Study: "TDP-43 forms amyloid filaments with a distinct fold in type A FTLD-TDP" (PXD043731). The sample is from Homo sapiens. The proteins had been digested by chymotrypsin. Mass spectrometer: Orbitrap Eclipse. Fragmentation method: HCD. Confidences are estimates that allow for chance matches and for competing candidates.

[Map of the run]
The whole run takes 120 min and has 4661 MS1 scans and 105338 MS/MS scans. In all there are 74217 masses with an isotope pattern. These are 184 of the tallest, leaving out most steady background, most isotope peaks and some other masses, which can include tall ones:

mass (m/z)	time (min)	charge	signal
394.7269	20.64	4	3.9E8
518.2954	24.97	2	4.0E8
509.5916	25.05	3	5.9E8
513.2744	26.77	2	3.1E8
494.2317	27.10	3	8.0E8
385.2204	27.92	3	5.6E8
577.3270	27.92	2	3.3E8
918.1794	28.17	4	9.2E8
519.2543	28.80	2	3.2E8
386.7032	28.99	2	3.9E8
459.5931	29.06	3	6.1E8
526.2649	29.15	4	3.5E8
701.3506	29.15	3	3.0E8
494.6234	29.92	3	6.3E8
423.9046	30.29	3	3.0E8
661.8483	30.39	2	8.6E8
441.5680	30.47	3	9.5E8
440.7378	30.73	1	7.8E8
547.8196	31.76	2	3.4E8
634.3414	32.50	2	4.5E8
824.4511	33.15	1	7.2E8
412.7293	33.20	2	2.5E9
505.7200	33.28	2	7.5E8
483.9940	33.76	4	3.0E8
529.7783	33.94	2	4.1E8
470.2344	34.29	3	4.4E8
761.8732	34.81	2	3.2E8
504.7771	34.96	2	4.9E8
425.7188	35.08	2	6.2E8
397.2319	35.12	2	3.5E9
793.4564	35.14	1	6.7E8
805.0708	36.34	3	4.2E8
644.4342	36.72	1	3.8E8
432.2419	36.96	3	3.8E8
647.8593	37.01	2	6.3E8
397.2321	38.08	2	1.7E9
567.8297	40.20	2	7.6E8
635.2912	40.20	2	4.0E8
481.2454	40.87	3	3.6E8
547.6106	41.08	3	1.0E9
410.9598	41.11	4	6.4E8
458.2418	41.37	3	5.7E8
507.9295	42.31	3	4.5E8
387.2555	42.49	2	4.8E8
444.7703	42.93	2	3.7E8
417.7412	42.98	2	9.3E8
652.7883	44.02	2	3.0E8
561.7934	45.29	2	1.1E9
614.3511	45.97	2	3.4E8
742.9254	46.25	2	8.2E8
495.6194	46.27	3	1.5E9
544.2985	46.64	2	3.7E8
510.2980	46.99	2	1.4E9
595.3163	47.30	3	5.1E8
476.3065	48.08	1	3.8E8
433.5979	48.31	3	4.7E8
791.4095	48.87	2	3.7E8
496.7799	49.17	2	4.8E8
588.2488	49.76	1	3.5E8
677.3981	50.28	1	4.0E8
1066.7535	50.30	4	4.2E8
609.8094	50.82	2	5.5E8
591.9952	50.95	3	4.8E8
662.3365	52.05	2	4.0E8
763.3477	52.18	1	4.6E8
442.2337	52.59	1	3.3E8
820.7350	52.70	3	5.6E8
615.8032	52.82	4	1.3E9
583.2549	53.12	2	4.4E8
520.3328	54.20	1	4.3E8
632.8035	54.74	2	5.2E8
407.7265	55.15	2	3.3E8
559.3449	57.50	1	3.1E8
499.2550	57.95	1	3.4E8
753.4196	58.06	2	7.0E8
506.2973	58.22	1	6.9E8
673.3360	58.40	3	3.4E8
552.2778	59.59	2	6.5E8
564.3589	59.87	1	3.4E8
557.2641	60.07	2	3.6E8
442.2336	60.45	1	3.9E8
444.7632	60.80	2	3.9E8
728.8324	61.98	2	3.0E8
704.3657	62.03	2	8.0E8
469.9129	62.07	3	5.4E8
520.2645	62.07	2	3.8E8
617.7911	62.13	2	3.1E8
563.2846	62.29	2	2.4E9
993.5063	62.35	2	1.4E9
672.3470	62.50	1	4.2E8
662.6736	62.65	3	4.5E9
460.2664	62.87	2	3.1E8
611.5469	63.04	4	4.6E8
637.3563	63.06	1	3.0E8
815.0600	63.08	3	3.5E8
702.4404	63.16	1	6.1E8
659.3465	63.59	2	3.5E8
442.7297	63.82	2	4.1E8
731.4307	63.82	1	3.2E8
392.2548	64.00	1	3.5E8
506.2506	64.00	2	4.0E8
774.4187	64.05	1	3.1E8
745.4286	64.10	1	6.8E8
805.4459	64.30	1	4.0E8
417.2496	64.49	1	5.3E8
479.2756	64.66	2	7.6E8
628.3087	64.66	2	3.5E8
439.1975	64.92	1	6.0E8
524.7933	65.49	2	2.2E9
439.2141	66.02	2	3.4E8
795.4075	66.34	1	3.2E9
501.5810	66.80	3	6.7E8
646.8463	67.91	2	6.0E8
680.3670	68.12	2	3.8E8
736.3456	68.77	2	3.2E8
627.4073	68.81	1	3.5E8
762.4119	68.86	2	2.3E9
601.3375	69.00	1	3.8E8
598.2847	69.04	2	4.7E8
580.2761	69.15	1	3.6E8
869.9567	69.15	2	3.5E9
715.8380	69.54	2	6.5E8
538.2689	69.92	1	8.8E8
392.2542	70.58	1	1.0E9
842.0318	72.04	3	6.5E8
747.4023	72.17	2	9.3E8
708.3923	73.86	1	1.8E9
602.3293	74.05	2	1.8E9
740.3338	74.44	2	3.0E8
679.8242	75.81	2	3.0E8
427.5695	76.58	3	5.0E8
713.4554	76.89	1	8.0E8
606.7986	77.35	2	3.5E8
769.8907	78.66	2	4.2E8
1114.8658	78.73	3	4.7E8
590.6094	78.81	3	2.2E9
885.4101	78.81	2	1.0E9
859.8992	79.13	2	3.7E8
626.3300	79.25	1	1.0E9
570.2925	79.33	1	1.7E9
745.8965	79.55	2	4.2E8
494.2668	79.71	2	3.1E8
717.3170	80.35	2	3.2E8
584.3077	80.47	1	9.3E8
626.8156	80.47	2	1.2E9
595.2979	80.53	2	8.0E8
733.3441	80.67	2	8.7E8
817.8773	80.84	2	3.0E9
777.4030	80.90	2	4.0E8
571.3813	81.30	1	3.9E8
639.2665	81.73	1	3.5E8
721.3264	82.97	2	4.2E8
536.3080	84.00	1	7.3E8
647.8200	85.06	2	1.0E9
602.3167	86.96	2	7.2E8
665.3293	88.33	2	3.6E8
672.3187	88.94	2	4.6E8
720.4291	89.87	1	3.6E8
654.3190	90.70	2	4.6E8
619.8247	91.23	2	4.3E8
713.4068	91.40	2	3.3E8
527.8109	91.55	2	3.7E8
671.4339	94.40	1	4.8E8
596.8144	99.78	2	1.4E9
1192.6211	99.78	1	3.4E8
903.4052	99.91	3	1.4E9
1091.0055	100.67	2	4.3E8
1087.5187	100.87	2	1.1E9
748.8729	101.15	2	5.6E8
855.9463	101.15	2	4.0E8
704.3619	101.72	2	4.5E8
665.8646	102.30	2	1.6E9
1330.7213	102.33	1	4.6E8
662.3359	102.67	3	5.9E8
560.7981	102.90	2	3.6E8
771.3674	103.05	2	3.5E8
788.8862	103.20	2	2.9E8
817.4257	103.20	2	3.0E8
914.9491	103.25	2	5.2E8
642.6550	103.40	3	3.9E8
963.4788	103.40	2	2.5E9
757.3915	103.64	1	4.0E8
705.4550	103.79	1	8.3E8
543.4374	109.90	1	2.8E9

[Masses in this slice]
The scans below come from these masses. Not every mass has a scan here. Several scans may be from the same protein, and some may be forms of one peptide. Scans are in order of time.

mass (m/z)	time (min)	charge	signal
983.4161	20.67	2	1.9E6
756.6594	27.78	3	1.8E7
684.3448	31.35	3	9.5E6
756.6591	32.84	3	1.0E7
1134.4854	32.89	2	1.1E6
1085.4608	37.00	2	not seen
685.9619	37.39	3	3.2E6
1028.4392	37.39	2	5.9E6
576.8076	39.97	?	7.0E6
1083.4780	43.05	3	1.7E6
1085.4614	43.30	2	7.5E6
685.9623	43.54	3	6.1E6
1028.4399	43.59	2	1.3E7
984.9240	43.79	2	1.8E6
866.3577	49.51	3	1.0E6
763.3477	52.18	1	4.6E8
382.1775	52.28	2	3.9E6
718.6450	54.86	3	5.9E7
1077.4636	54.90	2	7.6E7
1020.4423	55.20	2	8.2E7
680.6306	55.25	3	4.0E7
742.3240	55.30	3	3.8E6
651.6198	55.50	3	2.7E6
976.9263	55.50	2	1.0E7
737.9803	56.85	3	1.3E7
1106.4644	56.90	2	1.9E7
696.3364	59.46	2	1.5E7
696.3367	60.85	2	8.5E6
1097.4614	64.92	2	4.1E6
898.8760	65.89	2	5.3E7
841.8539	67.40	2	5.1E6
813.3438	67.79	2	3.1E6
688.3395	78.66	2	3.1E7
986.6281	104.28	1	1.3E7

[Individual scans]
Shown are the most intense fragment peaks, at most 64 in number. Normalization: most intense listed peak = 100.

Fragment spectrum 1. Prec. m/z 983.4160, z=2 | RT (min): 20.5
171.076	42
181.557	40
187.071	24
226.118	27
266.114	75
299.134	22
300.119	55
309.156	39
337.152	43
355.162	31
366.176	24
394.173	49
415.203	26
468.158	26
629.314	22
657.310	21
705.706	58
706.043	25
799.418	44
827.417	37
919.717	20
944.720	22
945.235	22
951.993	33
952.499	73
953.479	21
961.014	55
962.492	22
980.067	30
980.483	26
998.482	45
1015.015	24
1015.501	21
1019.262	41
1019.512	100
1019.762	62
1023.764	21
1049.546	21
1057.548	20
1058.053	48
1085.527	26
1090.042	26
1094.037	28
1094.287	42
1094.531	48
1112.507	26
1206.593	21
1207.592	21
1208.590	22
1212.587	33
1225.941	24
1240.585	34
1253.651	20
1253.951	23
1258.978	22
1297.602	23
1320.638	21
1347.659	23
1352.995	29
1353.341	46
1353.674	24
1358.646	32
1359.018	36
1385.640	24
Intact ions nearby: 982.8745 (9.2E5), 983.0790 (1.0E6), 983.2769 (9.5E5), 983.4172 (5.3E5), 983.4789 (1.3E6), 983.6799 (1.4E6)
Candidate peptides:
1) GNSRGGGAGLGNNQGSNM[Oxidation]GGGM - good
Marked peaks:
- b4, 415.203
- y5, 468.158
- a8, 629.314
- b8, 657.310
- a10, 799.418
- b10, 827.417
- b12-H2O, 980.483
- b12, 998.482
- b13, 1112.507
- a14, 1212.587
- b14, 1240.585
- b15, 1297.602

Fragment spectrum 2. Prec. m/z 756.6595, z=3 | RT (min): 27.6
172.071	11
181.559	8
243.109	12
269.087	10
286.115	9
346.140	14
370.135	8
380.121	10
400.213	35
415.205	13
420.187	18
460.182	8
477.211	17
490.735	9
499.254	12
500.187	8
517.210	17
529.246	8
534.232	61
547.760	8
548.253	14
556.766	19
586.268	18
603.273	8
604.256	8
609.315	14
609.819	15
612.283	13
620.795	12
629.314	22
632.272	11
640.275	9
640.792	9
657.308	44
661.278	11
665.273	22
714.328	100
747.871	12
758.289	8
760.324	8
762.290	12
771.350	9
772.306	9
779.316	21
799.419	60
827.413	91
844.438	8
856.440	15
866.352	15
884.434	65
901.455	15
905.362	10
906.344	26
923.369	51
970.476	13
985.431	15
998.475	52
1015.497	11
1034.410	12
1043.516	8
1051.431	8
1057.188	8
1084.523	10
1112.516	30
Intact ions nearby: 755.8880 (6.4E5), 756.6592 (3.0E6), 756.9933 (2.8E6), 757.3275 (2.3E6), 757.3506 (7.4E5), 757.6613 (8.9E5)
Against scan 1, this peptide measures about 302.14 Da heavier. The peaks in common include scan 1's b4, b8, b10, b12 and b13.
Candidate peptides:
1) GNSRGGGAGLGNNQGSNMGGGMNFG - good
Marked peaks:
- b2, 172.071
- int. NQ, 243.109
- int. GNN, 286.115
- b4, 415.205
- b12-H2O(2+), 490.735
- b6, 529.246
- b13-H2O(2+), 547.760
- b13-NH3(2+), 548.253
- b13(2+), 556.766
- b7, 586.268
- b14-NH3(2+), 612.283
- b14(2+), 620.795
- a8, 629.314
- b8-NH3, 640.275
- b15-NH3(2+), 640.792
- b8, 657.308
- b9, 714.328
- a10, 799.419
- b10, 827.413
- a11, 856.440
- b11, 884.434
- a12, 970.476
- b12, 998.475
- a13, 1084.523
- b13, 1112.516

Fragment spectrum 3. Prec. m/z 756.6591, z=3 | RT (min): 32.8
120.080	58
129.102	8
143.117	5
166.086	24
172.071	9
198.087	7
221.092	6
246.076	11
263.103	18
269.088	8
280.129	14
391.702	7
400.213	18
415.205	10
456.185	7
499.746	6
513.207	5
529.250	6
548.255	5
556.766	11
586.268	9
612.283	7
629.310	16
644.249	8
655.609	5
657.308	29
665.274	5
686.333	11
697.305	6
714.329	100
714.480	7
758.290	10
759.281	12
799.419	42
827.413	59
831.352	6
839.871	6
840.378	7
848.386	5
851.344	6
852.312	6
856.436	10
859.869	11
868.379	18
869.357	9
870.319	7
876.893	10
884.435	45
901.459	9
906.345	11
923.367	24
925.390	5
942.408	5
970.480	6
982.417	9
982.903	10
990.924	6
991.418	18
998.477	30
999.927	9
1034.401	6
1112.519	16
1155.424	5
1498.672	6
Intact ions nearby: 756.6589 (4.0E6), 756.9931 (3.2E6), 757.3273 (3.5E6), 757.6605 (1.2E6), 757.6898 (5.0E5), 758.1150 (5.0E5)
The same precursor as scan 2, but 5 min later. The peaks in common include scan 2's b7, b8, b9, b10, b11, b12, b13 and b13(2+).
Candidate peptides:
1) GNSRGGGAGLGNNQGSNMGGGMNFG - good
Marked peaks:
- imm F, 120.080
- b2, 172.071
- b4, 415.205
- b12(2+), 499.746
- b6, 529.250
- b13-NH3(2+), 548.255
- b13(2+), 556.766
- b7, 586.268
- b14-NH3(2+), 612.283
- a8, 629.310
- b8, 657.308
- a9, 686.333
- b9-NH3, 697.305
- b9, 714.329
- a10, 799.419
- b10, 827.413
- a11, 856.436
- b11, 884.435
- a12, 970.480
- b12, 998.477
- b13, 1112.519
- b17, 1498.672

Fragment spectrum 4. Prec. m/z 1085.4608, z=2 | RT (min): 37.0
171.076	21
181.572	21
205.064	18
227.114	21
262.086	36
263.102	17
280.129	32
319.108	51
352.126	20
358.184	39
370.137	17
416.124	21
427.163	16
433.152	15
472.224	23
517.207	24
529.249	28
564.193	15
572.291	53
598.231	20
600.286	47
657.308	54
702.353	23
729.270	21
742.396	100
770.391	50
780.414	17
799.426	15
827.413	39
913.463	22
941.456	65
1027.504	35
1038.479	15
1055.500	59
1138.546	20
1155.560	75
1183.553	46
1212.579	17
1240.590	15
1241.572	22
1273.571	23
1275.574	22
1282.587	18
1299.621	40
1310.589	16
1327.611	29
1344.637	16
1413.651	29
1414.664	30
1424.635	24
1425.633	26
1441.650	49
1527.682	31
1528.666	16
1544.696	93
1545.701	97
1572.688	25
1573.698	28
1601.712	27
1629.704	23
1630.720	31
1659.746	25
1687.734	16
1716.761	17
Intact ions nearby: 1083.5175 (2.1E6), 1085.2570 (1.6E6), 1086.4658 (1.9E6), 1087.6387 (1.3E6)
Candidate peptides:
1) NSRGGGAGLGNNQGSNMGGGM[Oxidation]NF - firm
Marked peaks:
- int. GGM[Oxidation], 262.086
- y2-NH3, 263.102
- y2, 280.129
- int. GM[Oxidation]N, 319.108
- b3, 358.184
- y3, 427.163
- b5, 472.224
- b6, 529.249
- a7, 572.291
- y6, 598.231
- b7, 600.286
- b8, 657.308
- y7, 729.270
- a9, 742.396
- b9, 770.391
- b10, 827.413
- a11, 913.463
- b11, 941.456
- a12, 1027.504
- b12-NH3, 1038.479
- b12, 1055.500
- a13, 1155.560
- b13, 1183.553
- a14, 1212.579
- b14, 1240.590
- a15, 1299.621
- b15-NH3, 1310.589
- b15, 1327.611
- a16, 1413.651
- a16 13C, 1414.664
- b16-NH3, 1424.635
- b16-NH3 13C, 1425.633
- b16, 1441.650
- a17, 1544.696
- a17 13C, 1545.701
- b17, 1572.688
- b17 13C, 1573.698
- a18, 1601.712
- b18, 1629.704
- b18 13C, 1630.720

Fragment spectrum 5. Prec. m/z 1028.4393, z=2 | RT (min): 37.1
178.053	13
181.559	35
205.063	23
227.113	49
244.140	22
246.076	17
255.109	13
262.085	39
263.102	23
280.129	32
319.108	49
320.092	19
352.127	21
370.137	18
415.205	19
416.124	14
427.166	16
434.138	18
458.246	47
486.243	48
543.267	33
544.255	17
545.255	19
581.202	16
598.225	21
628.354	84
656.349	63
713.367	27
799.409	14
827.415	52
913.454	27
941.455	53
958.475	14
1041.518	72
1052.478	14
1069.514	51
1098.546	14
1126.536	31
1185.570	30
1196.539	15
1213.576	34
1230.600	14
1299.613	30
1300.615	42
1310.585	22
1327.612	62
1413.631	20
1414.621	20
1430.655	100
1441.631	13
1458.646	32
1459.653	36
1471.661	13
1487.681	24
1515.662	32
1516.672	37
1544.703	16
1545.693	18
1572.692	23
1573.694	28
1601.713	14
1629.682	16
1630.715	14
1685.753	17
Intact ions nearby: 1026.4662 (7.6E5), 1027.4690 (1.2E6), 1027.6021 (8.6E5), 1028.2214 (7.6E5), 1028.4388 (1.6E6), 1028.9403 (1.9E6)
Relative to scan 4, the neutral mass is about 114.04 Da lighter. Shared peaks include that scan's y2, y3 and y6. Moved by the same mass: scan 4's b3 to 244.140 (b2 here), b6 to 415.205 (b5 here), b7 to 486.243 (b6 here), b8 to 543.267 (b7 here), b9 to 656.349 (b8 here).
Candidate peptides:
1) SRGGGAGLGNNQGSNMGGGM[Oxidation]NF - firm
Marked peaks:
- int. GM[Oxidation], 205.063
- b2-NH3, 227.113
- b2, 244.140
- int. M[Oxidation]N, 262.085
- y2-NH3, 263.102
- y2, 280.129
- int. GM[Oxidation]N, 319.108
- b5, 415.205
- y3, 427.166
- a6, 458.246
- b6, 486.243
- b7, 543.267
- y6-NH3, 581.202
- y6, 598.225
- a8, 628.354
- b8, 656.349
- b9, 713.367
- b10, 827.415
- a11, 913.454
- b11, 941.455
- a12, 1041.518
- b12-NH3, 1052.478
- b12, 1069.514
- a13, 1098.546
- b13, 1126.536
- a14, 1185.570
- b14-NH3, 1196.539
- b14, 1213.576
- a15, 1299.613
- a15 13C, 1300.615
- b15-NH3, 1310.585
- b15, 1327.612
- a16, 1430.655
- b16-NH3, 1441.631
- b16, 1458.646
- b16 13C, 1459.653
- a17, 1487.681
- b17, 1515.662
- b17 13C, 1516.672
- a18, 1544.703
- b18, 1572.692
- b18 13C, 1573.694

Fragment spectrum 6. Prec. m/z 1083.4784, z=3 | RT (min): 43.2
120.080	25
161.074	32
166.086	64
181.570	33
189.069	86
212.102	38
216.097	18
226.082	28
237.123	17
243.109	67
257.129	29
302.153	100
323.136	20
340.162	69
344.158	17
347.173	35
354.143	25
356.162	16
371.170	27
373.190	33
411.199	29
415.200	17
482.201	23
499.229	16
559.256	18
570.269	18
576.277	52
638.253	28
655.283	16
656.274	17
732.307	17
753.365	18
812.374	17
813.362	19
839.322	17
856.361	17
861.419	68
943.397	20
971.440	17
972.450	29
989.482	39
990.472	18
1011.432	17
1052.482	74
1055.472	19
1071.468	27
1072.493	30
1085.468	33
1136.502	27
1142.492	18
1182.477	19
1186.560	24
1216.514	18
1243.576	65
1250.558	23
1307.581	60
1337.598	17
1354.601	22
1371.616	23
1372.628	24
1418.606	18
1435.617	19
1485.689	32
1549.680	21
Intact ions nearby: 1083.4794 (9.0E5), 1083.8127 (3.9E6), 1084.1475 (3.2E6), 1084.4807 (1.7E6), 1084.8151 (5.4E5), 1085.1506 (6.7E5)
Candidate peptides:
1) GMLASQQNQSGPSGNNQNQGNM[Oxidation]QREPNQAF - good
Marked peaks:
- imm F, 120.080
- a2, 161.074
- y1, 166.086
- b2, 189.069
- int. PN, 212.102
- int. SQ, 216.097
- y2, 237.123
- int. QN, 243.109
- b3, 302.153
- int. PNQ, 340.162
- int. SQQ, 344.158
- y3-H2O, 347.173
- int. QQN, 371.170
- b4, 373.190
- int. PNQA, 411.199
- int. QQNQ, 499.229
- y5-NH3, 559.256
- b6-H2O, 570.269
- y5, 576.277
- b8-H2O, 812.374
- b8-NH3, 813.362
- y7, 861.419
- y8-NH3, 972.450
- y8, 989.482
- b11-NH3, 1085.468
- y10-CH4SO, 1186.560
- y11-CH4SO, 1243.576
- y10, 1250.558
- y11, 1307.581
- y12-NH3, 1418.606
- y13-CH4SO, 1485.689
- y13, 1549.680

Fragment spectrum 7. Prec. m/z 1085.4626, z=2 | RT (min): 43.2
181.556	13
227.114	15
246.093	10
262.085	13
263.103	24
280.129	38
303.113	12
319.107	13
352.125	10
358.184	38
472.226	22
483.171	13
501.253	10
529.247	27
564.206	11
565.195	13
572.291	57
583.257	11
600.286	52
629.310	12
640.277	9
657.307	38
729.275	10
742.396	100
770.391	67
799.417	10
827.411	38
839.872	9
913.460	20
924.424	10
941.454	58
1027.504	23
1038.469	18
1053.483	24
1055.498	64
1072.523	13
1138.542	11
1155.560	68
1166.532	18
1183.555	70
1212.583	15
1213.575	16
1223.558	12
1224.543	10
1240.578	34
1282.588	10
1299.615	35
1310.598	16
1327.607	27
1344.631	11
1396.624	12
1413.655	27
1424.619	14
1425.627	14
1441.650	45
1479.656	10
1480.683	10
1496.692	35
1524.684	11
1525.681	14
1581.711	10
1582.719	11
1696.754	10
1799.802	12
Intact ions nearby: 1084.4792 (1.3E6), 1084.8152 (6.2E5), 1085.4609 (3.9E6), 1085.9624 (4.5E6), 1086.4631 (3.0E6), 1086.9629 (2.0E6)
Same precursor as scan 4, but 6 min later. A modification may sit on another residue here, which would move the fragments between the two sites. Recurring here: that scan's b11, b12, b13, b14, b15, b16, y2 and y7.
Candidate peptides:
1) NSRGGGAGLGNNQGSNM[Oxidation]GGGMNF - tentative
2) NSRGGGAGLGNNQGSNMGGGM[Oxidation]NF - tentative
Marked peaks for the leading candidate:
- int. MN, 246.093
- int. NM[Oxidation], 262.085
- y2-NH3, 263.103
- y2, 280.129
- int. GMN, 303.113
- int. NM[Oxidation]G, 319.107
- b3, 358.184
- b5, 472.226
- a6, 501.253
- b6, 529.247
- a7, 572.291
- b7-NH3, 583.257
- b7, 600.286
- a8, 629.310
- b8-NH3, 640.277
- b8, 657.307
- y7, 729.275
- a9, 742.396
- b9, 770.391
- a10, 799.417
- b10, 827.411
- a11, 913.460
- b11-NH3, 924.424
- b11, 941.454
- a12, 1027.504
- b12-NH3, 1038.469
- b12, 1055.498
- a13, 1155.560
- b13-NH3, 1166.532
- b13, 1183.555
- a14, 1212.583
- b14-NH3, 1223.558
- b14, 1240.578
- a15, 1299.615
- b15, 1327.607
- a16, 1413.655
- b16-NH3, 1424.619
- b16-NH3 13C, 1425.627
- b16, 1441.650
- b17-CH4SO, 1524.684
- b17-CH4SO 13C, 1525.681
- b18-CH4SO, 1581.711
- b18-CH4SO 13C, 1582.719

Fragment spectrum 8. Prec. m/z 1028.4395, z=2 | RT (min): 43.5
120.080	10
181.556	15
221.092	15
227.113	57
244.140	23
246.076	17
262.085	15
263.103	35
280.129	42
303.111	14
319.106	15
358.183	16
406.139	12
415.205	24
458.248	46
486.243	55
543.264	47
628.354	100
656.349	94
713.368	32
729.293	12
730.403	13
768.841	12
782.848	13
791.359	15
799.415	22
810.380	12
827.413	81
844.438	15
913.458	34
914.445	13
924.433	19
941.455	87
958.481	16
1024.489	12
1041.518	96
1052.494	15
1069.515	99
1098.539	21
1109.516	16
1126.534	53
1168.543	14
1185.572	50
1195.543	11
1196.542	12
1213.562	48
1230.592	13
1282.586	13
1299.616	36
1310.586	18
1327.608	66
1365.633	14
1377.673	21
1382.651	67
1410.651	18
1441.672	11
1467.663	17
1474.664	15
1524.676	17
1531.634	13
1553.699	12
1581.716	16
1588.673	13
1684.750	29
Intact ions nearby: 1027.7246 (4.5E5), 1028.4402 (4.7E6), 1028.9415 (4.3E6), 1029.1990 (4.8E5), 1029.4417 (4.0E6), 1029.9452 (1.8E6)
The same precursor as scan 5, but 6 min later. A modification may sit on another residue here, which would move the fragments between the two sites. The peaks in common include scan 5's b9, b10, b11, b12, b13, b14, b15 and y2.
Candidate peptides:
1) SRGGGAGLGNNQGSNM[Oxidation]GGGMNF - good
2) SRGGGAGLGNNQGSNMGGGM[Oxidation]NF - speculative
Marked peaks for the leading candidate:
- imm F, 120.080
- b2-NH3, 227.113
- b2, 244.140
- int. NM[Oxidation], 262.085
- y2-NH3, 263.103
- y2, 280.129
- int. GMN, 303.111
- int. NM[Oxidation]G, 319.106
- b4, 358.183
- int. GSNM[Oxidation], 406.139
- b5, 415.205
- a6, 458.248
- b6, 486.243
- b7, 543.264
- a8, 628.354
- b8, 656.349
- b9, 713.368
- a10, 799.415
- b10-NH3, 810.380
- b10, 827.413
- a11, 913.458
- b11-NH3, 924.433
- b11, 941.455
- a12, 1041.518
- b12-NH3, 1052.494
- b12, 1069.515
- a13, 1098.539
- b13-NH3, 1109.516
- b13, 1126.534
- a14, 1185.572
- b14-NH3, 1196.542
- b14, 1213.562
- a15, 1299.616
- b15-NH3, 1310.586
- b15, 1327.608
- b16-CH4SO, 1410.651
- b17-CH4SO, 1467.663
- b19-CH4SO, 1581.716
- b18, 1588.673

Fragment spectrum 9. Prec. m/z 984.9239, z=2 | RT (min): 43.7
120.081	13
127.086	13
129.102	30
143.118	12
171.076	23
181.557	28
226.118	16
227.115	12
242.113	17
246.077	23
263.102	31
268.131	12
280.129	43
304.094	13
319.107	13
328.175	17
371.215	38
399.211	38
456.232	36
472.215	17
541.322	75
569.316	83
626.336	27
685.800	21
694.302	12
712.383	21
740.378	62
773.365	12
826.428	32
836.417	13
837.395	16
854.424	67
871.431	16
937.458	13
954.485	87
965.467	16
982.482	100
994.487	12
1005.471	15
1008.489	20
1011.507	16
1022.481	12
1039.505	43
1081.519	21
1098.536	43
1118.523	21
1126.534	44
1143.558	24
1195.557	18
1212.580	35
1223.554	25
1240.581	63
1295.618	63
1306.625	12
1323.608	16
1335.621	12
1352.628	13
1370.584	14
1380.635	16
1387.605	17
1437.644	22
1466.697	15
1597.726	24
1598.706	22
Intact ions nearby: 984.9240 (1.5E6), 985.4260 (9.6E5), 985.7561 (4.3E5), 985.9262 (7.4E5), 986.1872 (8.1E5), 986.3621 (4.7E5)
Compared with scan 5, the neutral mass is about 87.03 Da lighter. The peaks in common include scan 5's y2. Shifted by that mass: that scan's b5 to 328.175 (b4 here), b6 to 399.211 (b5 here), b7 to 456.232 (b6 here), b8 to 569.316 (b7 here), b9 to 626.336 (b8 here).
Candidate peptides:
1) RGGGAGLGNNQGSNM[Oxidation]GGGMNF - firm
Marked peaks:
- imm F, 120.081
- y2-NH3, 263.102
- y2, 280.129
- int. NM[Oxidation]G, 319.107
- b4, 328.175
- a5, 371.215
- b5, 399.211
- b6, 456.232
- a7, 541.322
- b7, 569.316
- b8, 626.336
- b15-NH3(2+), 685.800
- b15(2+), 694.302
- a9, 712.383
- b9, 740.378
- a10, 826.428
- b10-H2O, 836.417
- b10-NH3, 837.395
- b10, 854.424
- a11, 954.485
- b11-NH3, 965.467
- b11, 982.482
- a12, 1011.507
- b12-NH3, 1022.481
- b12, 1039.505
- a13, 1098.536
- b13, 1126.534
- a14, 1212.580
- b14-NH3, 1223.554
- b14, 1240.581
- b15-CH4SO, 1323.608
- b15-NH3, 1370.584
- b16-CH4SO, 1380.635
- b15, 1387.605

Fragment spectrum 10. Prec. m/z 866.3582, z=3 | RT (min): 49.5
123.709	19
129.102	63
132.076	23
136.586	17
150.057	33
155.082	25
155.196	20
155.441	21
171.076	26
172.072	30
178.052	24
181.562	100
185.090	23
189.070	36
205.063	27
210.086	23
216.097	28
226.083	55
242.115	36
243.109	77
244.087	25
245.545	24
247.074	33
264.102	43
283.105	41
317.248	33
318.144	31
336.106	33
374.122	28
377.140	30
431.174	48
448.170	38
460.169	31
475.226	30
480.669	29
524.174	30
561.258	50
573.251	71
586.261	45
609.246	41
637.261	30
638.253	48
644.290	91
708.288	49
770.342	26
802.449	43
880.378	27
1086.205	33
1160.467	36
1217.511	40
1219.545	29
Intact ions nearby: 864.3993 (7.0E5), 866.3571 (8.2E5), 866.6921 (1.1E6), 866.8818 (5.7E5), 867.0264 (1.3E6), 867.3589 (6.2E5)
Candidate peptides:
1) GMM[Oxidation]GMLASQQNQSGPSGNNQNQGNM - tentative
2) GM[Oxidation]MGMLASQQNQSGPSGNNQNQGNM - tentative
3) GMMGM[Oxidation]LASQQNQSGPSGNNQNQGNM - speculative
Marked peaks for the leading candidate:
- y1, 150.057
- b2, 189.070
- y2-NH3, 247.074
- y2, 264.102
- b3, 336.106
- y4-H2O, 431.174
- b5-CH4SO, 460.169
- b5, 524.174
- b6-CH4SO, 573.251
- b6, 637.261
- b7-CH4SO, 644.290
- b7, 708.288
- y11, 1160.467
- y12, 1217.511

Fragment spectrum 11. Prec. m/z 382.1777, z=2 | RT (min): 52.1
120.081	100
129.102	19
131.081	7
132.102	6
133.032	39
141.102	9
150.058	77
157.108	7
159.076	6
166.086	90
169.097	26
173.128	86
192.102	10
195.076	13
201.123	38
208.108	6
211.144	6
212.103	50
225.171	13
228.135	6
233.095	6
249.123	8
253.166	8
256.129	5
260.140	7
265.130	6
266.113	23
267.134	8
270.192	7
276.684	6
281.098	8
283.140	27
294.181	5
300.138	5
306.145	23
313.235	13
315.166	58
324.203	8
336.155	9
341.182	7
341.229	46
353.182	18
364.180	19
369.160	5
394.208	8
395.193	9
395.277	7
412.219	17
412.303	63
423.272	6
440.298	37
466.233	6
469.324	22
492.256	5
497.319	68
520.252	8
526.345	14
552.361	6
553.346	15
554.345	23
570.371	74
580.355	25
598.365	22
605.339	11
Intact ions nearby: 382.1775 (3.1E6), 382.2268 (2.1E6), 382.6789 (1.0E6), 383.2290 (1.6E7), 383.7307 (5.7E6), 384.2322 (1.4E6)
Candidate peptides:
1) SINPAMM - firm
Marked peaks:
- y1, 150.058
- a2, 173.128
- b2, 201.123
- y2, 281.098
- int. NPA, 283.140
- int. PAM, 300.138
- b3, 315.166
- b4-H2O, 394.208
- b4-NH3, 395.193
- b4, 412.219
- b5-NH3, 466.233

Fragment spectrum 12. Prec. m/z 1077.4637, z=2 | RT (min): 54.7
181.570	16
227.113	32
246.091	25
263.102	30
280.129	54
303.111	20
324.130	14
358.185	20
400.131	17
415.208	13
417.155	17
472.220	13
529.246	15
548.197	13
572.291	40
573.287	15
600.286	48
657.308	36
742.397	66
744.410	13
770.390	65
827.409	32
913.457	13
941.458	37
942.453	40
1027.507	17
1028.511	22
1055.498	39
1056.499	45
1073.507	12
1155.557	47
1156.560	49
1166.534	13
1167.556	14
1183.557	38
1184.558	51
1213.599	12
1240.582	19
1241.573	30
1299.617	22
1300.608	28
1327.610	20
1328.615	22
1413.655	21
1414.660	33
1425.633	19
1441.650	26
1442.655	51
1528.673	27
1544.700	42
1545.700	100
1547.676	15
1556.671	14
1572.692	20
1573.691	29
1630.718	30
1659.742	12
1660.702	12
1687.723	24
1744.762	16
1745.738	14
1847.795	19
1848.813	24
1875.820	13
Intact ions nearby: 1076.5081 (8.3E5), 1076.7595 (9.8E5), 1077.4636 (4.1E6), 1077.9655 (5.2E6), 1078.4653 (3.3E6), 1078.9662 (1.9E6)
Relative to scan 4, this peptide measures about 15.99 Da lighter. Recurring here: scan 4's b11, b12, b13, b14, b15, b16, b17 and y2.
Candidate peptides:
1) NSRGGGAGLGNNQGSNMGGGMNF - firm
Marked peaks:
- int. MGG, 246.091
- y2-NH3, 263.102
- y2, 280.129
- int. NMG, 303.111
- b3, 358.185
- b4, 415.208
- b5, 472.220
- b6, 529.246
- a7, 572.291
- b7, 600.286
- b8, 657.308
- a9, 742.397
- b9, 770.390
- b10, 827.409
- a11, 913.457
- b11, 941.458
- b11 13C, 942.453
- a12, 1027.507
- b12, 1055.498
- b12 13C, 1056.499
- a13, 1155.557
- a13 13C, 1156.560
- b13-NH3, 1166.534
- b13, 1183.557
- b13 13C, 1184.558
- b14, 1240.582
- a15, 1299.617
- b15, 1327.610
- b15 13C, 1328.615
- a16, 1413.655
- a16 13C, 1414.660
- b16, 1441.650
- a17, 1544.700
- b17, 1572.692
- b17 13C, 1573.691

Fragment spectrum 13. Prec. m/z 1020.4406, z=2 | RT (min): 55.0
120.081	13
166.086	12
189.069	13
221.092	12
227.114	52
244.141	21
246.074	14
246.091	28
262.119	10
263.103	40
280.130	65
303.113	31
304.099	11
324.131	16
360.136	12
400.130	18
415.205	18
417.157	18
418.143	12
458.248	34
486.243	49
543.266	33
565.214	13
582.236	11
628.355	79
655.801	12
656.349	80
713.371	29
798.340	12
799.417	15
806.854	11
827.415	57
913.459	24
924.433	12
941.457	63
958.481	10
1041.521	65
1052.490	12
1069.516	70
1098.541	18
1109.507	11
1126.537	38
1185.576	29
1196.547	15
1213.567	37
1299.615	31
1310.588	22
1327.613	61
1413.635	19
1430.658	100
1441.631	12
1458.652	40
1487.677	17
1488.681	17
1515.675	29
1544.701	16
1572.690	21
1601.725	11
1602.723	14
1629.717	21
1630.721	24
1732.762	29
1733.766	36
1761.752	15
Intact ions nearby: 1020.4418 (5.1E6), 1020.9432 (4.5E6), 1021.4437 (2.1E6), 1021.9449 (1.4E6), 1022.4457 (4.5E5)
Against scan 5, the neutral mass is about 16.00 Da lighter. Shared peaks include that scan's b12, b13, b14, b15, b16, b17, b18 and y2. Moved by the same mass: that scan's y6 to 582.236.
Candidate peptides:
1) SRGGGAGLGNNQGSNMGGGMNF - firm
Marked peaks:
- imm F, 120.081
- y1, 166.086
- int. MG, 189.069
- b2-NH3, 227.114
- b2, 244.141
- int. NM, 246.091
- y2-H2O, 262.119
- y2-NH3, 263.103
- y2, 280.130
- int. NMG, 303.113
- int. NMGG, 360.136
- b5, 415.205
- a6, 458.248
- b6, 486.243
- b7, 543.266
- y6-NH3, 565.214
- y6, 582.236
- a8, 628.355
- b15-NH3(2+), 655.801
- b8, 656.349
- b9, 713.371
- a10, 799.417
- b19-NH3(2+), 806.854
- b10, 827.415
- a11, 913.459
- b11-NH3, 924.433
- b11, 941.457
- a12, 1041.521
- b12-NH3, 1052.490
- b12, 1069.516
- a13, 1098.541
- b13-NH3, 1109.507
- b13, 1126.537
- a14, 1185.576
- b14-NH3, 1196.547
- b14, 1213.567
- a15, 1299.615
- b15-NH3, 1310.588
- b15, 1327.613
- a16, 1430.658
- b16-NH3, 1441.631
- b16, 1458.652
- a17, 1487.677
- a17 13C, 1488.681
- b17, 1515.675
- a18, 1544.701
- b18, 1572.690
- a19, 1601.725
- a19 13C, 1602.723
- b19, 1629.717
- b19 13C, 1630.721

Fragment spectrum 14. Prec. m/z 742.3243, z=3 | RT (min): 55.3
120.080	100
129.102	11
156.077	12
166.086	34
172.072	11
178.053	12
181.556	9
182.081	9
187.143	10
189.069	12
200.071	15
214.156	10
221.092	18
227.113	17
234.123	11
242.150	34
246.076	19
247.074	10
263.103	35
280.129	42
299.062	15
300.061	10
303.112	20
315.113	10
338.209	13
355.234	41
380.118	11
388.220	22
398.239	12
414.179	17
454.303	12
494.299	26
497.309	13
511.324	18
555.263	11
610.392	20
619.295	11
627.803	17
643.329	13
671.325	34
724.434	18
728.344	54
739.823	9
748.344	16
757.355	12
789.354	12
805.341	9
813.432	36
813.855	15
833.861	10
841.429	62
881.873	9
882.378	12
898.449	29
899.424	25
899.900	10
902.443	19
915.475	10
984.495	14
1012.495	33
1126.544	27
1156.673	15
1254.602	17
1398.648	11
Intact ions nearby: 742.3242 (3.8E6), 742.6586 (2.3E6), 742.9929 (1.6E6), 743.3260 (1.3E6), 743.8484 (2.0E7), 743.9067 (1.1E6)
Candidate peptides:
1) GNSR[Methyl]GGGAGLGNNQGSNMGGGMNF - speculative
Marked peaks:
- imm F, 120.080
- y1, 166.086
- b2, 172.072
- int. MG, 189.069
- int. AGL, 242.150
- y2-NH3, 263.103
- y2, 280.129
- int. NMG, 303.112
- b13-NH3(2+), 555.263
- b14(2+), 627.803
- a8, 643.329
- b8, 671.325
- b9, 728.344
- a10, 813.432
- b18-NH3(2+), 813.855
- b10, 841.429
- b11, 898.449
- a12, 984.495
- b12, 1012.495
- b13, 1126.544
- b14, 1254.602
- b16, 1398.648

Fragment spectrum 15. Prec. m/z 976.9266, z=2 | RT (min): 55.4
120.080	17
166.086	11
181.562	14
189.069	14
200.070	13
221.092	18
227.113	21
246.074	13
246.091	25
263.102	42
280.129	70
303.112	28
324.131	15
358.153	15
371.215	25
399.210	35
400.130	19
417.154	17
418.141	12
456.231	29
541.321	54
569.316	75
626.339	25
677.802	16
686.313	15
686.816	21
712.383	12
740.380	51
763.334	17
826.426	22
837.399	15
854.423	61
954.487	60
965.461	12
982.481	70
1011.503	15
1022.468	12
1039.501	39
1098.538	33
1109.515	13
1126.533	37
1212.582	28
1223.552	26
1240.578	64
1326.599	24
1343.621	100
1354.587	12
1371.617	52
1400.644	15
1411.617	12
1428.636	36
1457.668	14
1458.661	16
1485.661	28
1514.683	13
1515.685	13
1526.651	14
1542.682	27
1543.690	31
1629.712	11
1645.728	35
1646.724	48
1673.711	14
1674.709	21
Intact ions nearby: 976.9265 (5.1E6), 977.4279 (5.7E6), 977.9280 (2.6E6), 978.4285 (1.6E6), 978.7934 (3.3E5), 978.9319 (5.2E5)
Against scan 9, this peptide measures about 15.99 Da lighter. Recurring here: that scan's b8, b9, b10, b11, b12, b13, b14 and y2. Shifted by that mass, divided by the ion's charge: that scan's b15 to 1371.617, b15(2+) to 686.313.
Candidate peptides:
1) RGGGAGLGNNQGSNMGGGMNF - firm
Marked peaks:
- imm F, 120.080
- y1, 166.086
- int. MG, 189.069
- int. NM, 246.091
- y2-NH3, 263.102
- y2, 280.129
- int. NMG, 303.112
- a5, 371.215
- b5, 399.210
- b6, 456.231
- a7, 541.321
- b7, 569.316
- b8, 626.339
- b15-NH3(2+), 677.802
- b15(2+), 686.313
- b15(2+) 13C, 686.816
- a9, 712.383
- b9, 740.380
- b18-NH3(2+), 763.334
- a10, 826.426
- b10-NH3, 837.399
- b10, 854.423
- a11, 954.487
- b11-NH3, 965.461
- b11, 982.481
- a12, 1011.503
- b12-NH3, 1022.468
- b12, 1039.501
- a13, 1098.538
- b13-NH3, 1109.515
- b13, 1126.533
- a14, 1212.582
- b14-NH3, 1223.552
- b14, 1240.578
- a15, 1343.621
- b15-NH3, 1354.587
- b15, 1371.617
- a16, 1400.644
- b16-NH3, 1411.617
- b16, 1428.636
- a17, 1457.668
- a17 13C, 1458.661
- b17, 1485.661
- a18, 1514.683
- a18 13C, 1515.685
- b18, 1542.682
- b18 13C, 1543.690
- a19, 1645.728
- a19 13C, 1646.724
- b19, 1673.711
- b19 13C, 1674.709

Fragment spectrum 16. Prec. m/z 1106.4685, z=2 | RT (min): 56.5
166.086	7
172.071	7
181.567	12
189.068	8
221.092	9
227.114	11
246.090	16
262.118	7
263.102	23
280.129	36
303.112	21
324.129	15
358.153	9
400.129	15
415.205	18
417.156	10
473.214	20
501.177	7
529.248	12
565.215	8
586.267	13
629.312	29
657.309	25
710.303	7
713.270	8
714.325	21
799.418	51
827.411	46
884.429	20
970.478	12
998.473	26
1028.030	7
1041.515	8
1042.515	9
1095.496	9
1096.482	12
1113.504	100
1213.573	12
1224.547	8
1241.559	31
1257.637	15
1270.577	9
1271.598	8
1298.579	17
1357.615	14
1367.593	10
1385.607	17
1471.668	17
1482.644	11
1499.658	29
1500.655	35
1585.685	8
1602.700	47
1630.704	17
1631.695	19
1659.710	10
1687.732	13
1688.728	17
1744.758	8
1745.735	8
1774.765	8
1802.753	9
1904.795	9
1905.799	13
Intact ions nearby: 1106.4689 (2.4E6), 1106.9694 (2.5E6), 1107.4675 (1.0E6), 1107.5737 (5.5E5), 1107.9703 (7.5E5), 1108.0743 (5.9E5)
Against scan 3, the neutral mass is about 56.03 Da lighter. The peaks in common include scan 3's b4, b6, b7, b8, b9, b10, b11 and b12.
Candidate peptides:
1) GNSRGGGAGLGNN[Deamidated]QGSNMGGGMNF - good
Marked peaks:
- y1, 166.086
- b2, 172.071
- int. MG, 189.068
- int. NM, 246.090
- y2-H2O, 262.118
- y2-NH3, 263.102
- y2, 280.129
- int. NMG, 303.112
- b4, 415.205
- b6, 529.248
- y6-NH3, 565.215
- b7, 586.267
- a8, 629.312
- b8, 657.309
- y7, 713.270
- b9, 714.325
- a10, 799.418
- b10, 827.411
- b11, 884.429
- a12, 970.478
- b12, 998.473
- b13-H2O, 1095.496
- b13-NH3, 1096.482
- b13, 1113.504
- b14-NH3, 1224.547
- b14, 1241.559
- b15, 1298.579
- a16, 1357.615
- b16-H2O, 1367.593
- b16, 1385.607
- a17, 1471.668
- b17-NH3, 1482.644
- b17, 1499.658
- b17 13C, 1500.655
- a18, 1602.700
- b18, 1630.704
- b18 13C, 1631.695
- b19, 1687.732
- b19 13C, 1688.728
- b20, 1744.758

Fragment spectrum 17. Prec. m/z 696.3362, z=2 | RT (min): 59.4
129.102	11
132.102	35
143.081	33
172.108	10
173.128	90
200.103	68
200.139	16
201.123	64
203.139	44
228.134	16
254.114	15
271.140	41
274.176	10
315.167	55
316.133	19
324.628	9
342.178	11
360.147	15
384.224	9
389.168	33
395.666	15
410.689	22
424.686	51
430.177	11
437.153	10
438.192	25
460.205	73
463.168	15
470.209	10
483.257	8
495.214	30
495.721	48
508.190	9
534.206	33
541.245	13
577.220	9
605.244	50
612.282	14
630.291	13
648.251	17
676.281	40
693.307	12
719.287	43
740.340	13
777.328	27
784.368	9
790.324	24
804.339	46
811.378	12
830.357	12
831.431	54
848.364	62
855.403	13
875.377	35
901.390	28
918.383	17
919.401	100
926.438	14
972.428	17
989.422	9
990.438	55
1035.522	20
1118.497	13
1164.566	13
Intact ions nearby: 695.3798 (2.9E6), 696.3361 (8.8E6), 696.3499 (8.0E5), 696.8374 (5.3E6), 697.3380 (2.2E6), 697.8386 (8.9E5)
Candidate peptides:
1) SINPAM[Oxidation]M[Oxidation]AAAQAAL - firm
Marked peaks:
- y1, 132.102
- a2, 173.128
- b2, 201.123
- y2, 203.139
- int. AAQ, 271.140
- y3, 274.176
- b3, 315.167
- int. PAM[Oxidation], 316.133
- int. AAAQ, 342.178
- y4-H2O, 384.224
- int. NPAM[Oxidation], 430.177
- int. AM[Oxidation]M[Oxidation]A, 437.153
- int. PAM[Oxidation]M[Oxidation], 463.168
- b5, 483.257
- int. PAM[Oxidation]M[Oxidation]A, 534.206
- int. PAM[Oxidation]M[Oxidation]AA, 605.244
- b6-H2O, 612.282
- b6, 630.291
- b7, 777.328
- b8-CH4SO, 784.368
- b8-H2O, 830.357
- b8, 848.364
- b9-CH4SO, 855.403
- b9-H2O, 901.390
- b9, 919.401
- b10-CH4SO, 926.438
- b10-H2O, 972.428
- b10, 990.438
- b11, 1118.497

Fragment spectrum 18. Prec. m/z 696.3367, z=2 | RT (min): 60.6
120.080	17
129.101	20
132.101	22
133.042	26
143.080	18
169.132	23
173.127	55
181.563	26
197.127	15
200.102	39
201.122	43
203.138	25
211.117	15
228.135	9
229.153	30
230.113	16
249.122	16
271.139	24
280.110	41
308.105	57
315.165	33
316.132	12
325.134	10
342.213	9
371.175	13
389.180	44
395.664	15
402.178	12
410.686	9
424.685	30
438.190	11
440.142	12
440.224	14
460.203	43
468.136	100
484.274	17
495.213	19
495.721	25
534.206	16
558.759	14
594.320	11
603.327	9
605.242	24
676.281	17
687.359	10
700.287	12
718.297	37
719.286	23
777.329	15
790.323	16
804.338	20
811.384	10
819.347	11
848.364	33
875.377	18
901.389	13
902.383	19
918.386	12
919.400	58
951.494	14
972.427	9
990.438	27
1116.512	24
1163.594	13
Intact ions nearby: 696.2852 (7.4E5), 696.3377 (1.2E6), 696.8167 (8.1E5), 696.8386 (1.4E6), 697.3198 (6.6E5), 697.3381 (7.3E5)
The same precursor as scan 17. Recurring here: that scan's b2, b3, b7, b8, b9, b10, y1 and y2.
Candidate peptides:
1) SINPAM[Oxidation]M[Oxidation]AAAQAAL - firm
Marked peaks:
- y1, 132.101
- a2, 173.127
- b2, 201.122
- y2, 203.138
- int. AAQ, 271.139
- b3, 315.165
- int. PAM[Oxidation], 316.132
- int. PAM[Oxidation]M[Oxidation]A, 534.206
- int. PAM[Oxidation]M[Oxidation]AA, 605.242
- b7, 777.329
- b8, 848.364
- b9-H2O, 901.389
- b9-NH3, 902.383
- b9, 919.400
- b10-H2O, 972.427
- b10, 990.438

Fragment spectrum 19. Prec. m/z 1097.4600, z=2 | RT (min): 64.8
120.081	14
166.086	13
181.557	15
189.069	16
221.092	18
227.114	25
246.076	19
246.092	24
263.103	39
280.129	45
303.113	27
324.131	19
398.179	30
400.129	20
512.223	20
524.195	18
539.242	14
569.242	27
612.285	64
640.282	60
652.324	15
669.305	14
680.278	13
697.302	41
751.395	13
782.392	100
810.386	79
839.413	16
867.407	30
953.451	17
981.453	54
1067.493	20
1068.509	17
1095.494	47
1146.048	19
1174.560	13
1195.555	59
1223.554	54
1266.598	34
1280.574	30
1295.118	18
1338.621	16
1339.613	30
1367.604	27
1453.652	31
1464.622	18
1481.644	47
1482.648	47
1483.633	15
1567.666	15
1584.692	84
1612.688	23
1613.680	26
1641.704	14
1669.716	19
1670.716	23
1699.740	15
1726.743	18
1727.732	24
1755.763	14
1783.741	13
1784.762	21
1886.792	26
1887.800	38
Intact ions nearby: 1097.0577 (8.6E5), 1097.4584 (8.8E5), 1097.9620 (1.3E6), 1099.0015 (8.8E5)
Against scan 16, the neutral mass is about 18.02 Da lighter. The peaks in common include scan 16's y1 and y2. Moved by the same mass: that scan's b13 to 1095.494, b14 to 1223.554, b15 to 1280.574, b16 to 1367.604, b17 to 1481.644.
Candidate peptides:
1) GN[Ammonia-loss]SRGGGAGLGNNQGSNMGGGMNF - fair
Marked peaks:
- imm F, 120.081
- y1, 166.086
- int. MG, 189.069
- int. NM, 246.092
- y2-NH3, 263.103
- y2, 280.129
- int. NMG, 303.113
- b4, 398.179
- b6, 512.223
- b13-H2O(2+), 539.242
- b7, 569.242
- b14(2+), 612.285
- b8, 640.282
- a9, 669.305
- b9-NH3, 680.278
- b9, 697.302
- a10, 782.392
- b10, 810.386
- a11, 839.413
- b11, 867.407
- a12, 953.451
- b12, 981.453
- a13, 1067.493
- b13, 1095.494
- a14, 1195.555
- b14, 1223.554
- b15, 1280.574
- a16, 1339.613
- b16, 1367.604
- a17, 1453.652
- b17-NH3, 1464.622
- b17, 1481.644
- b17 13C, 1482.648
- a18, 1584.692
- b18, 1612.688
- b18 13C, 1613.680
- b19, 1669.716
- b19 13C, 1670.716
- b20, 1726.743
- b20 13C, 1727.732
- a21, 1755.763
- b21, 1783.741

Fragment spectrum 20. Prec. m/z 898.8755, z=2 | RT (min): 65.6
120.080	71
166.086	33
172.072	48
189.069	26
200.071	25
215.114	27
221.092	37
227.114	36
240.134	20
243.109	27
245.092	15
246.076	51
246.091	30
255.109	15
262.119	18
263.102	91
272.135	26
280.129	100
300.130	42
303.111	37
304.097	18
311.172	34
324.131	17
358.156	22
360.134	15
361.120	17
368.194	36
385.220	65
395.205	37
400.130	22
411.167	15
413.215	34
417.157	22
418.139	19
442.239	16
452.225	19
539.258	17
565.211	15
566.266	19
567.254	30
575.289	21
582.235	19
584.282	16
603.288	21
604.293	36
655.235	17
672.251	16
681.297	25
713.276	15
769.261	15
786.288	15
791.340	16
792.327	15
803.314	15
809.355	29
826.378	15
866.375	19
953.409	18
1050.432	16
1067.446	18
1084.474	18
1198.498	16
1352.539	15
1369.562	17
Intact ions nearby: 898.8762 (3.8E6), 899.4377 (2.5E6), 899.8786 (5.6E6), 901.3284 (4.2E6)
Relative to scan 15, this peptide measures about 156.10 Da lighter. Recurring here: that scan's y1 and y2. Shifted by that mass: scan 15's b5 to 243.109 (b4 here), b6 to 300.130 (b5 here), b7 to 413.215 (b6 here), b9 to 584.282 (b8 here), b11 to 826.378 (b10 here).
Candidate peptides:
1) GGGAGLGNNQGSNMGGGMNF - firm
Marked peaks:
- imm F, 120.080
- y1, 166.086
- b3, 172.072
- int. MG, 189.069
- a4, 215.114
- b4, 243.109
- int. NM, 246.091
- y2-H2O, 262.119
- y2-NH3, 263.102
- a5, 272.135
- y2, 280.129
- b5, 300.130
- int. NMG, 303.111
- int. NMGG, 360.134
- a6, 385.220
- b6-H2O, 395.205
- y3, 411.167
- b6, 413.215
- b7-H2O, 452.225
- y6-NH3, 565.211
- b8-H2O, 566.266
- b8-NH3, 567.254
- y6, 582.235
- b8, 584.282
- b9-NH3, 681.297
- y7, 713.276
- b10-NH3, 809.355
- b10, 826.378
- b11-NH3, 866.375
- b12-NH3, 953.409
- b13-NH3, 1067.446
- b13, 1084.474
- b14-NH3, 1198.498
- b17-NH3, 1369.562

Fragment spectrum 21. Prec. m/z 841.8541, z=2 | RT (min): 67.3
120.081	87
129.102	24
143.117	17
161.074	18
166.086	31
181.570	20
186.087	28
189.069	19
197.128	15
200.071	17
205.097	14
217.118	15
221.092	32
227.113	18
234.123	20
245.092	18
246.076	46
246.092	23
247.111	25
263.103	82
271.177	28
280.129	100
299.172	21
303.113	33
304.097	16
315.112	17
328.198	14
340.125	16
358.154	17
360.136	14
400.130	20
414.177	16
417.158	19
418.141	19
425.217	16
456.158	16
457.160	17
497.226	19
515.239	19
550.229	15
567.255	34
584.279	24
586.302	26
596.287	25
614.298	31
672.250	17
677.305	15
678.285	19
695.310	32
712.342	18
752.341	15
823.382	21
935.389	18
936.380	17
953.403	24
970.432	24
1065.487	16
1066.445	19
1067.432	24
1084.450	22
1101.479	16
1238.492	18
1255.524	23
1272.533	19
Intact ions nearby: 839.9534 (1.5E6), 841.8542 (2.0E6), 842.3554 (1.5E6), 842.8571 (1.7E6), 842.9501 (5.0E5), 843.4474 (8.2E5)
Compared with scan 20, this peptide measures about 114.04 Da lighter. Recurring here: scan 20's y1 and y2. Shifted by that mass: that scan's b5 to 186.087 (b3 here), b6 to 299.172 (b4 here), b10 to 712.342 (b8 here), b13 to 970.432 (b11 here).
Candidate peptides:
1) GAGLGNNQGSNMGGGMNF - firm
Marked peaks:
- imm F, 120.081
- y1, 166.086
- b3, 186.087
- int. MGG, 246.092
- y2-NH3, 263.103
- a4, 271.177
- y2, 280.129
- b4, 299.172
- int. NMG, 303.113
- int. NMGG, 360.136
- b7-NH3, 567.255
- b7, 584.279
- b8-NH3, 695.310
- b8, 712.342
- b11-NH3, 953.403
- b11, 970.432
- b12-NH3, 1084.450
- b12, 1101.479
- b15-NH3, 1255.524
- b15, 1272.533

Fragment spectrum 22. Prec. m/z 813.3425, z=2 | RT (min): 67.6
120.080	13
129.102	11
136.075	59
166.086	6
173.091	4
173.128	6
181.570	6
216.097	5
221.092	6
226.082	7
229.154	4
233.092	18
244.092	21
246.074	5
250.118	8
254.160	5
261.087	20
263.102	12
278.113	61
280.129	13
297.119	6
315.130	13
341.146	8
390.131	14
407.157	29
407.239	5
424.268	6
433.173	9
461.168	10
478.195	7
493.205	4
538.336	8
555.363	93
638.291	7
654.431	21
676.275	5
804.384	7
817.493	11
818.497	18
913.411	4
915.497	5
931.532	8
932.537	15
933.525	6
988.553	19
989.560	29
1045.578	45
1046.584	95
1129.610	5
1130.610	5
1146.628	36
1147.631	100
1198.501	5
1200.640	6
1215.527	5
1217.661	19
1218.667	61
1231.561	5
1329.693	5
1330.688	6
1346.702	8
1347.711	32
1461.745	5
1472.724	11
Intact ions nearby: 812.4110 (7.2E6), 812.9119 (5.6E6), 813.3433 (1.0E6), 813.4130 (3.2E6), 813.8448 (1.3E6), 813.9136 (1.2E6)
Relative to scan 21, the neutral mass is about 57.02 Da lighter. Recurring here: that scan's y1 and y2. Shifted by that mass: scan 21's b11 to 913.411 (b10 here), b15 to 1215.527 (b14 here).
Candidate peptides:
1) AGLGNNQGSNMGGGMNF - good
Marked peaks:
- imm F, 120.080
- y1, 166.086
- y2-NH3, 263.102
- y2, 280.129
- b7-NH3, 638.291
- b10, 913.411
- b14-NH3, 1198.501
- b14, 1215.527

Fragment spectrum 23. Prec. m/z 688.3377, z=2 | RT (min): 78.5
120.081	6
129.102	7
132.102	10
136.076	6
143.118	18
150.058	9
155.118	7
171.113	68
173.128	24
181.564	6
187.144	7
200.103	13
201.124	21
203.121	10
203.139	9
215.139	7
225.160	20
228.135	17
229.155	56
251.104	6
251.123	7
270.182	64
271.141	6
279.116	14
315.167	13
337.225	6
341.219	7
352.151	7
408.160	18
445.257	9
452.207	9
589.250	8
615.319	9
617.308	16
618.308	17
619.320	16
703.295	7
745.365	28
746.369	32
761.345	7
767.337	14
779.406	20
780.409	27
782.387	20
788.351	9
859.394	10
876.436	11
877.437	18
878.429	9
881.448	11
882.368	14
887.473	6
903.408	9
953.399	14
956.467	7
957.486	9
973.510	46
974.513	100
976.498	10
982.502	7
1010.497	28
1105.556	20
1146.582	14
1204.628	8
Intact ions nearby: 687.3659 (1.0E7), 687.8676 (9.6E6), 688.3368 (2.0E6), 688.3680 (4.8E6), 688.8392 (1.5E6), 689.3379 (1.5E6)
Candidate peptides:
1) SINPAMM[Oxidation]AAAQAAL - tentative
2) SINPAM[Oxidation]MAAAQAAL - tentative
Marked peaks for the leading candidate:
- y1, 132.102
- a2, 173.128
- b2, 201.124
- y2, 203.139
- b3, 315.167
- b9, 903.408

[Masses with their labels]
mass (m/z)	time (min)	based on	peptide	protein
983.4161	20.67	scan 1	GNSRGGGAGLGNNQGSNM[Oxidation]GGGM	TARDBP
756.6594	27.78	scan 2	GNSRGGGAGLGNNQGSNMGGGMNFG	TARDBP
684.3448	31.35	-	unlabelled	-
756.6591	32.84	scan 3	GNSRGGGAGLGNNQGSNMGGGMNFG	TARDBP
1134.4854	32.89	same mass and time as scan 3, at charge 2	GNSRGGGAGLGNNQGSNMGGGMNFG	TARDBP
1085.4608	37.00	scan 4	NSRGGGAGLGNNQGSNMGGGM[Oxidation]NF	TARDBP
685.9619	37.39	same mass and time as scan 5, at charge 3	SRGGGAGLGNNQGSNMGGGM[Oxidation]NF	TARDBP
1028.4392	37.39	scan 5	SRGGGAGLGNNQGSNMGGGM[Oxidation]NF	TARDBP
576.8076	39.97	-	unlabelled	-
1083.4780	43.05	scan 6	GMLASQQNQSGPSGNNQNQGNM[Oxidation]QREPNQAF	TARDBP
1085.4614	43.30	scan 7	NSRGGGAGLGNNQGSNM[Oxidation]GGGMNF (site uncertain)	TARDBP
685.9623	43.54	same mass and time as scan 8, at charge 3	SRGGGAGLGNNQGSNM[Oxidation]GGGMNF (site uncertain)	TARDBP
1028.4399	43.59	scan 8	SRGGGAGLGNNQGSNM[Oxidation]GGGMNF (site uncertain)	TARDBP
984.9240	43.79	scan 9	RGGGAGLGNNQGSNM[Oxidation]GGGMNF	TARDBP
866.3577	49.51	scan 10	GMM[Oxidation]GMLASQQNQSGPSGNNQNQGNM (site uncertain)	TARDBP
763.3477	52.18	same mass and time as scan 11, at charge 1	SINPAMM	TARDBP
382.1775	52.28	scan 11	SINPAMM	TARDBP
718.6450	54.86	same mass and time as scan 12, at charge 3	NSRGGGAGLGNNQGSNMGGGMNF	TARDBP
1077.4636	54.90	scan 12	NSRGGGAGLGNNQGSNMGGGMNF	TARDBP
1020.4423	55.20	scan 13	SRGGGAGLGNNQGSNMGGGMNF	TARDBP
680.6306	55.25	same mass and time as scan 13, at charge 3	SRGGGAGLGNNQGSNMGGGMNF	TARDBP
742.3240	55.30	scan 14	GNSR[Methyl]GGGAGLGNNQGSNMGGGMNF (only a guess)	TARDBP, if the peptide is right
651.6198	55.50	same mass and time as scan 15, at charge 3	RGGGAGLGNNQGSNMGGGMNF	TARDBP
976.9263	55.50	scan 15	RGGGAGLGNNQGSNMGGGMNF	TARDBP
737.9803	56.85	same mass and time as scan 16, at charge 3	GNSRGGGAGLGNN[Deamidated]QGSNMGGGMNF	TARDBP
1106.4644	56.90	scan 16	GNSRGGGAGLGNN[Deamidated]QGSNMGGGMNF	TARDBP
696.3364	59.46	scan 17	SINPAM[Oxidation]M[Oxidation]AAAQAAL	TARDBP
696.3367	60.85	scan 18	SINPAM[Oxidation]M[Oxidation]AAAQAAL	TARDBP
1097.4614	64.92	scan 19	GN[Ammonia-loss]SRGGGAGLGNNQGSNMGGGMNF (uncertain)	TARDBP, if the peptide is right
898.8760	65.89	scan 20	GGGAGLGNNQGSNMGGGMNF	TARDBP
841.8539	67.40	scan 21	GAGLGNNQGSNMGGGMNF	TARDBP
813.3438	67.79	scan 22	AGLGNNQGSNMGGGMNF	TARDBP
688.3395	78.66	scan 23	SINPAMM[Oxidation]AAAQAAL (site uncertain)	TARDBP
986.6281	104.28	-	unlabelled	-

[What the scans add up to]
- Scans 1, 2, 3, 4, 5, 6, 7, 8, 9, 10, 11, 12, 13, 15, 16, 17, 18, 20, 21, 22 and 23: 13 peptides of TAR DNA-binding protein 43 (TARDBP, Q13148). These scans cover residues 290-314, 317-330 and 335-367 of its 414 residues. Scans 14 and 19 may belong here too.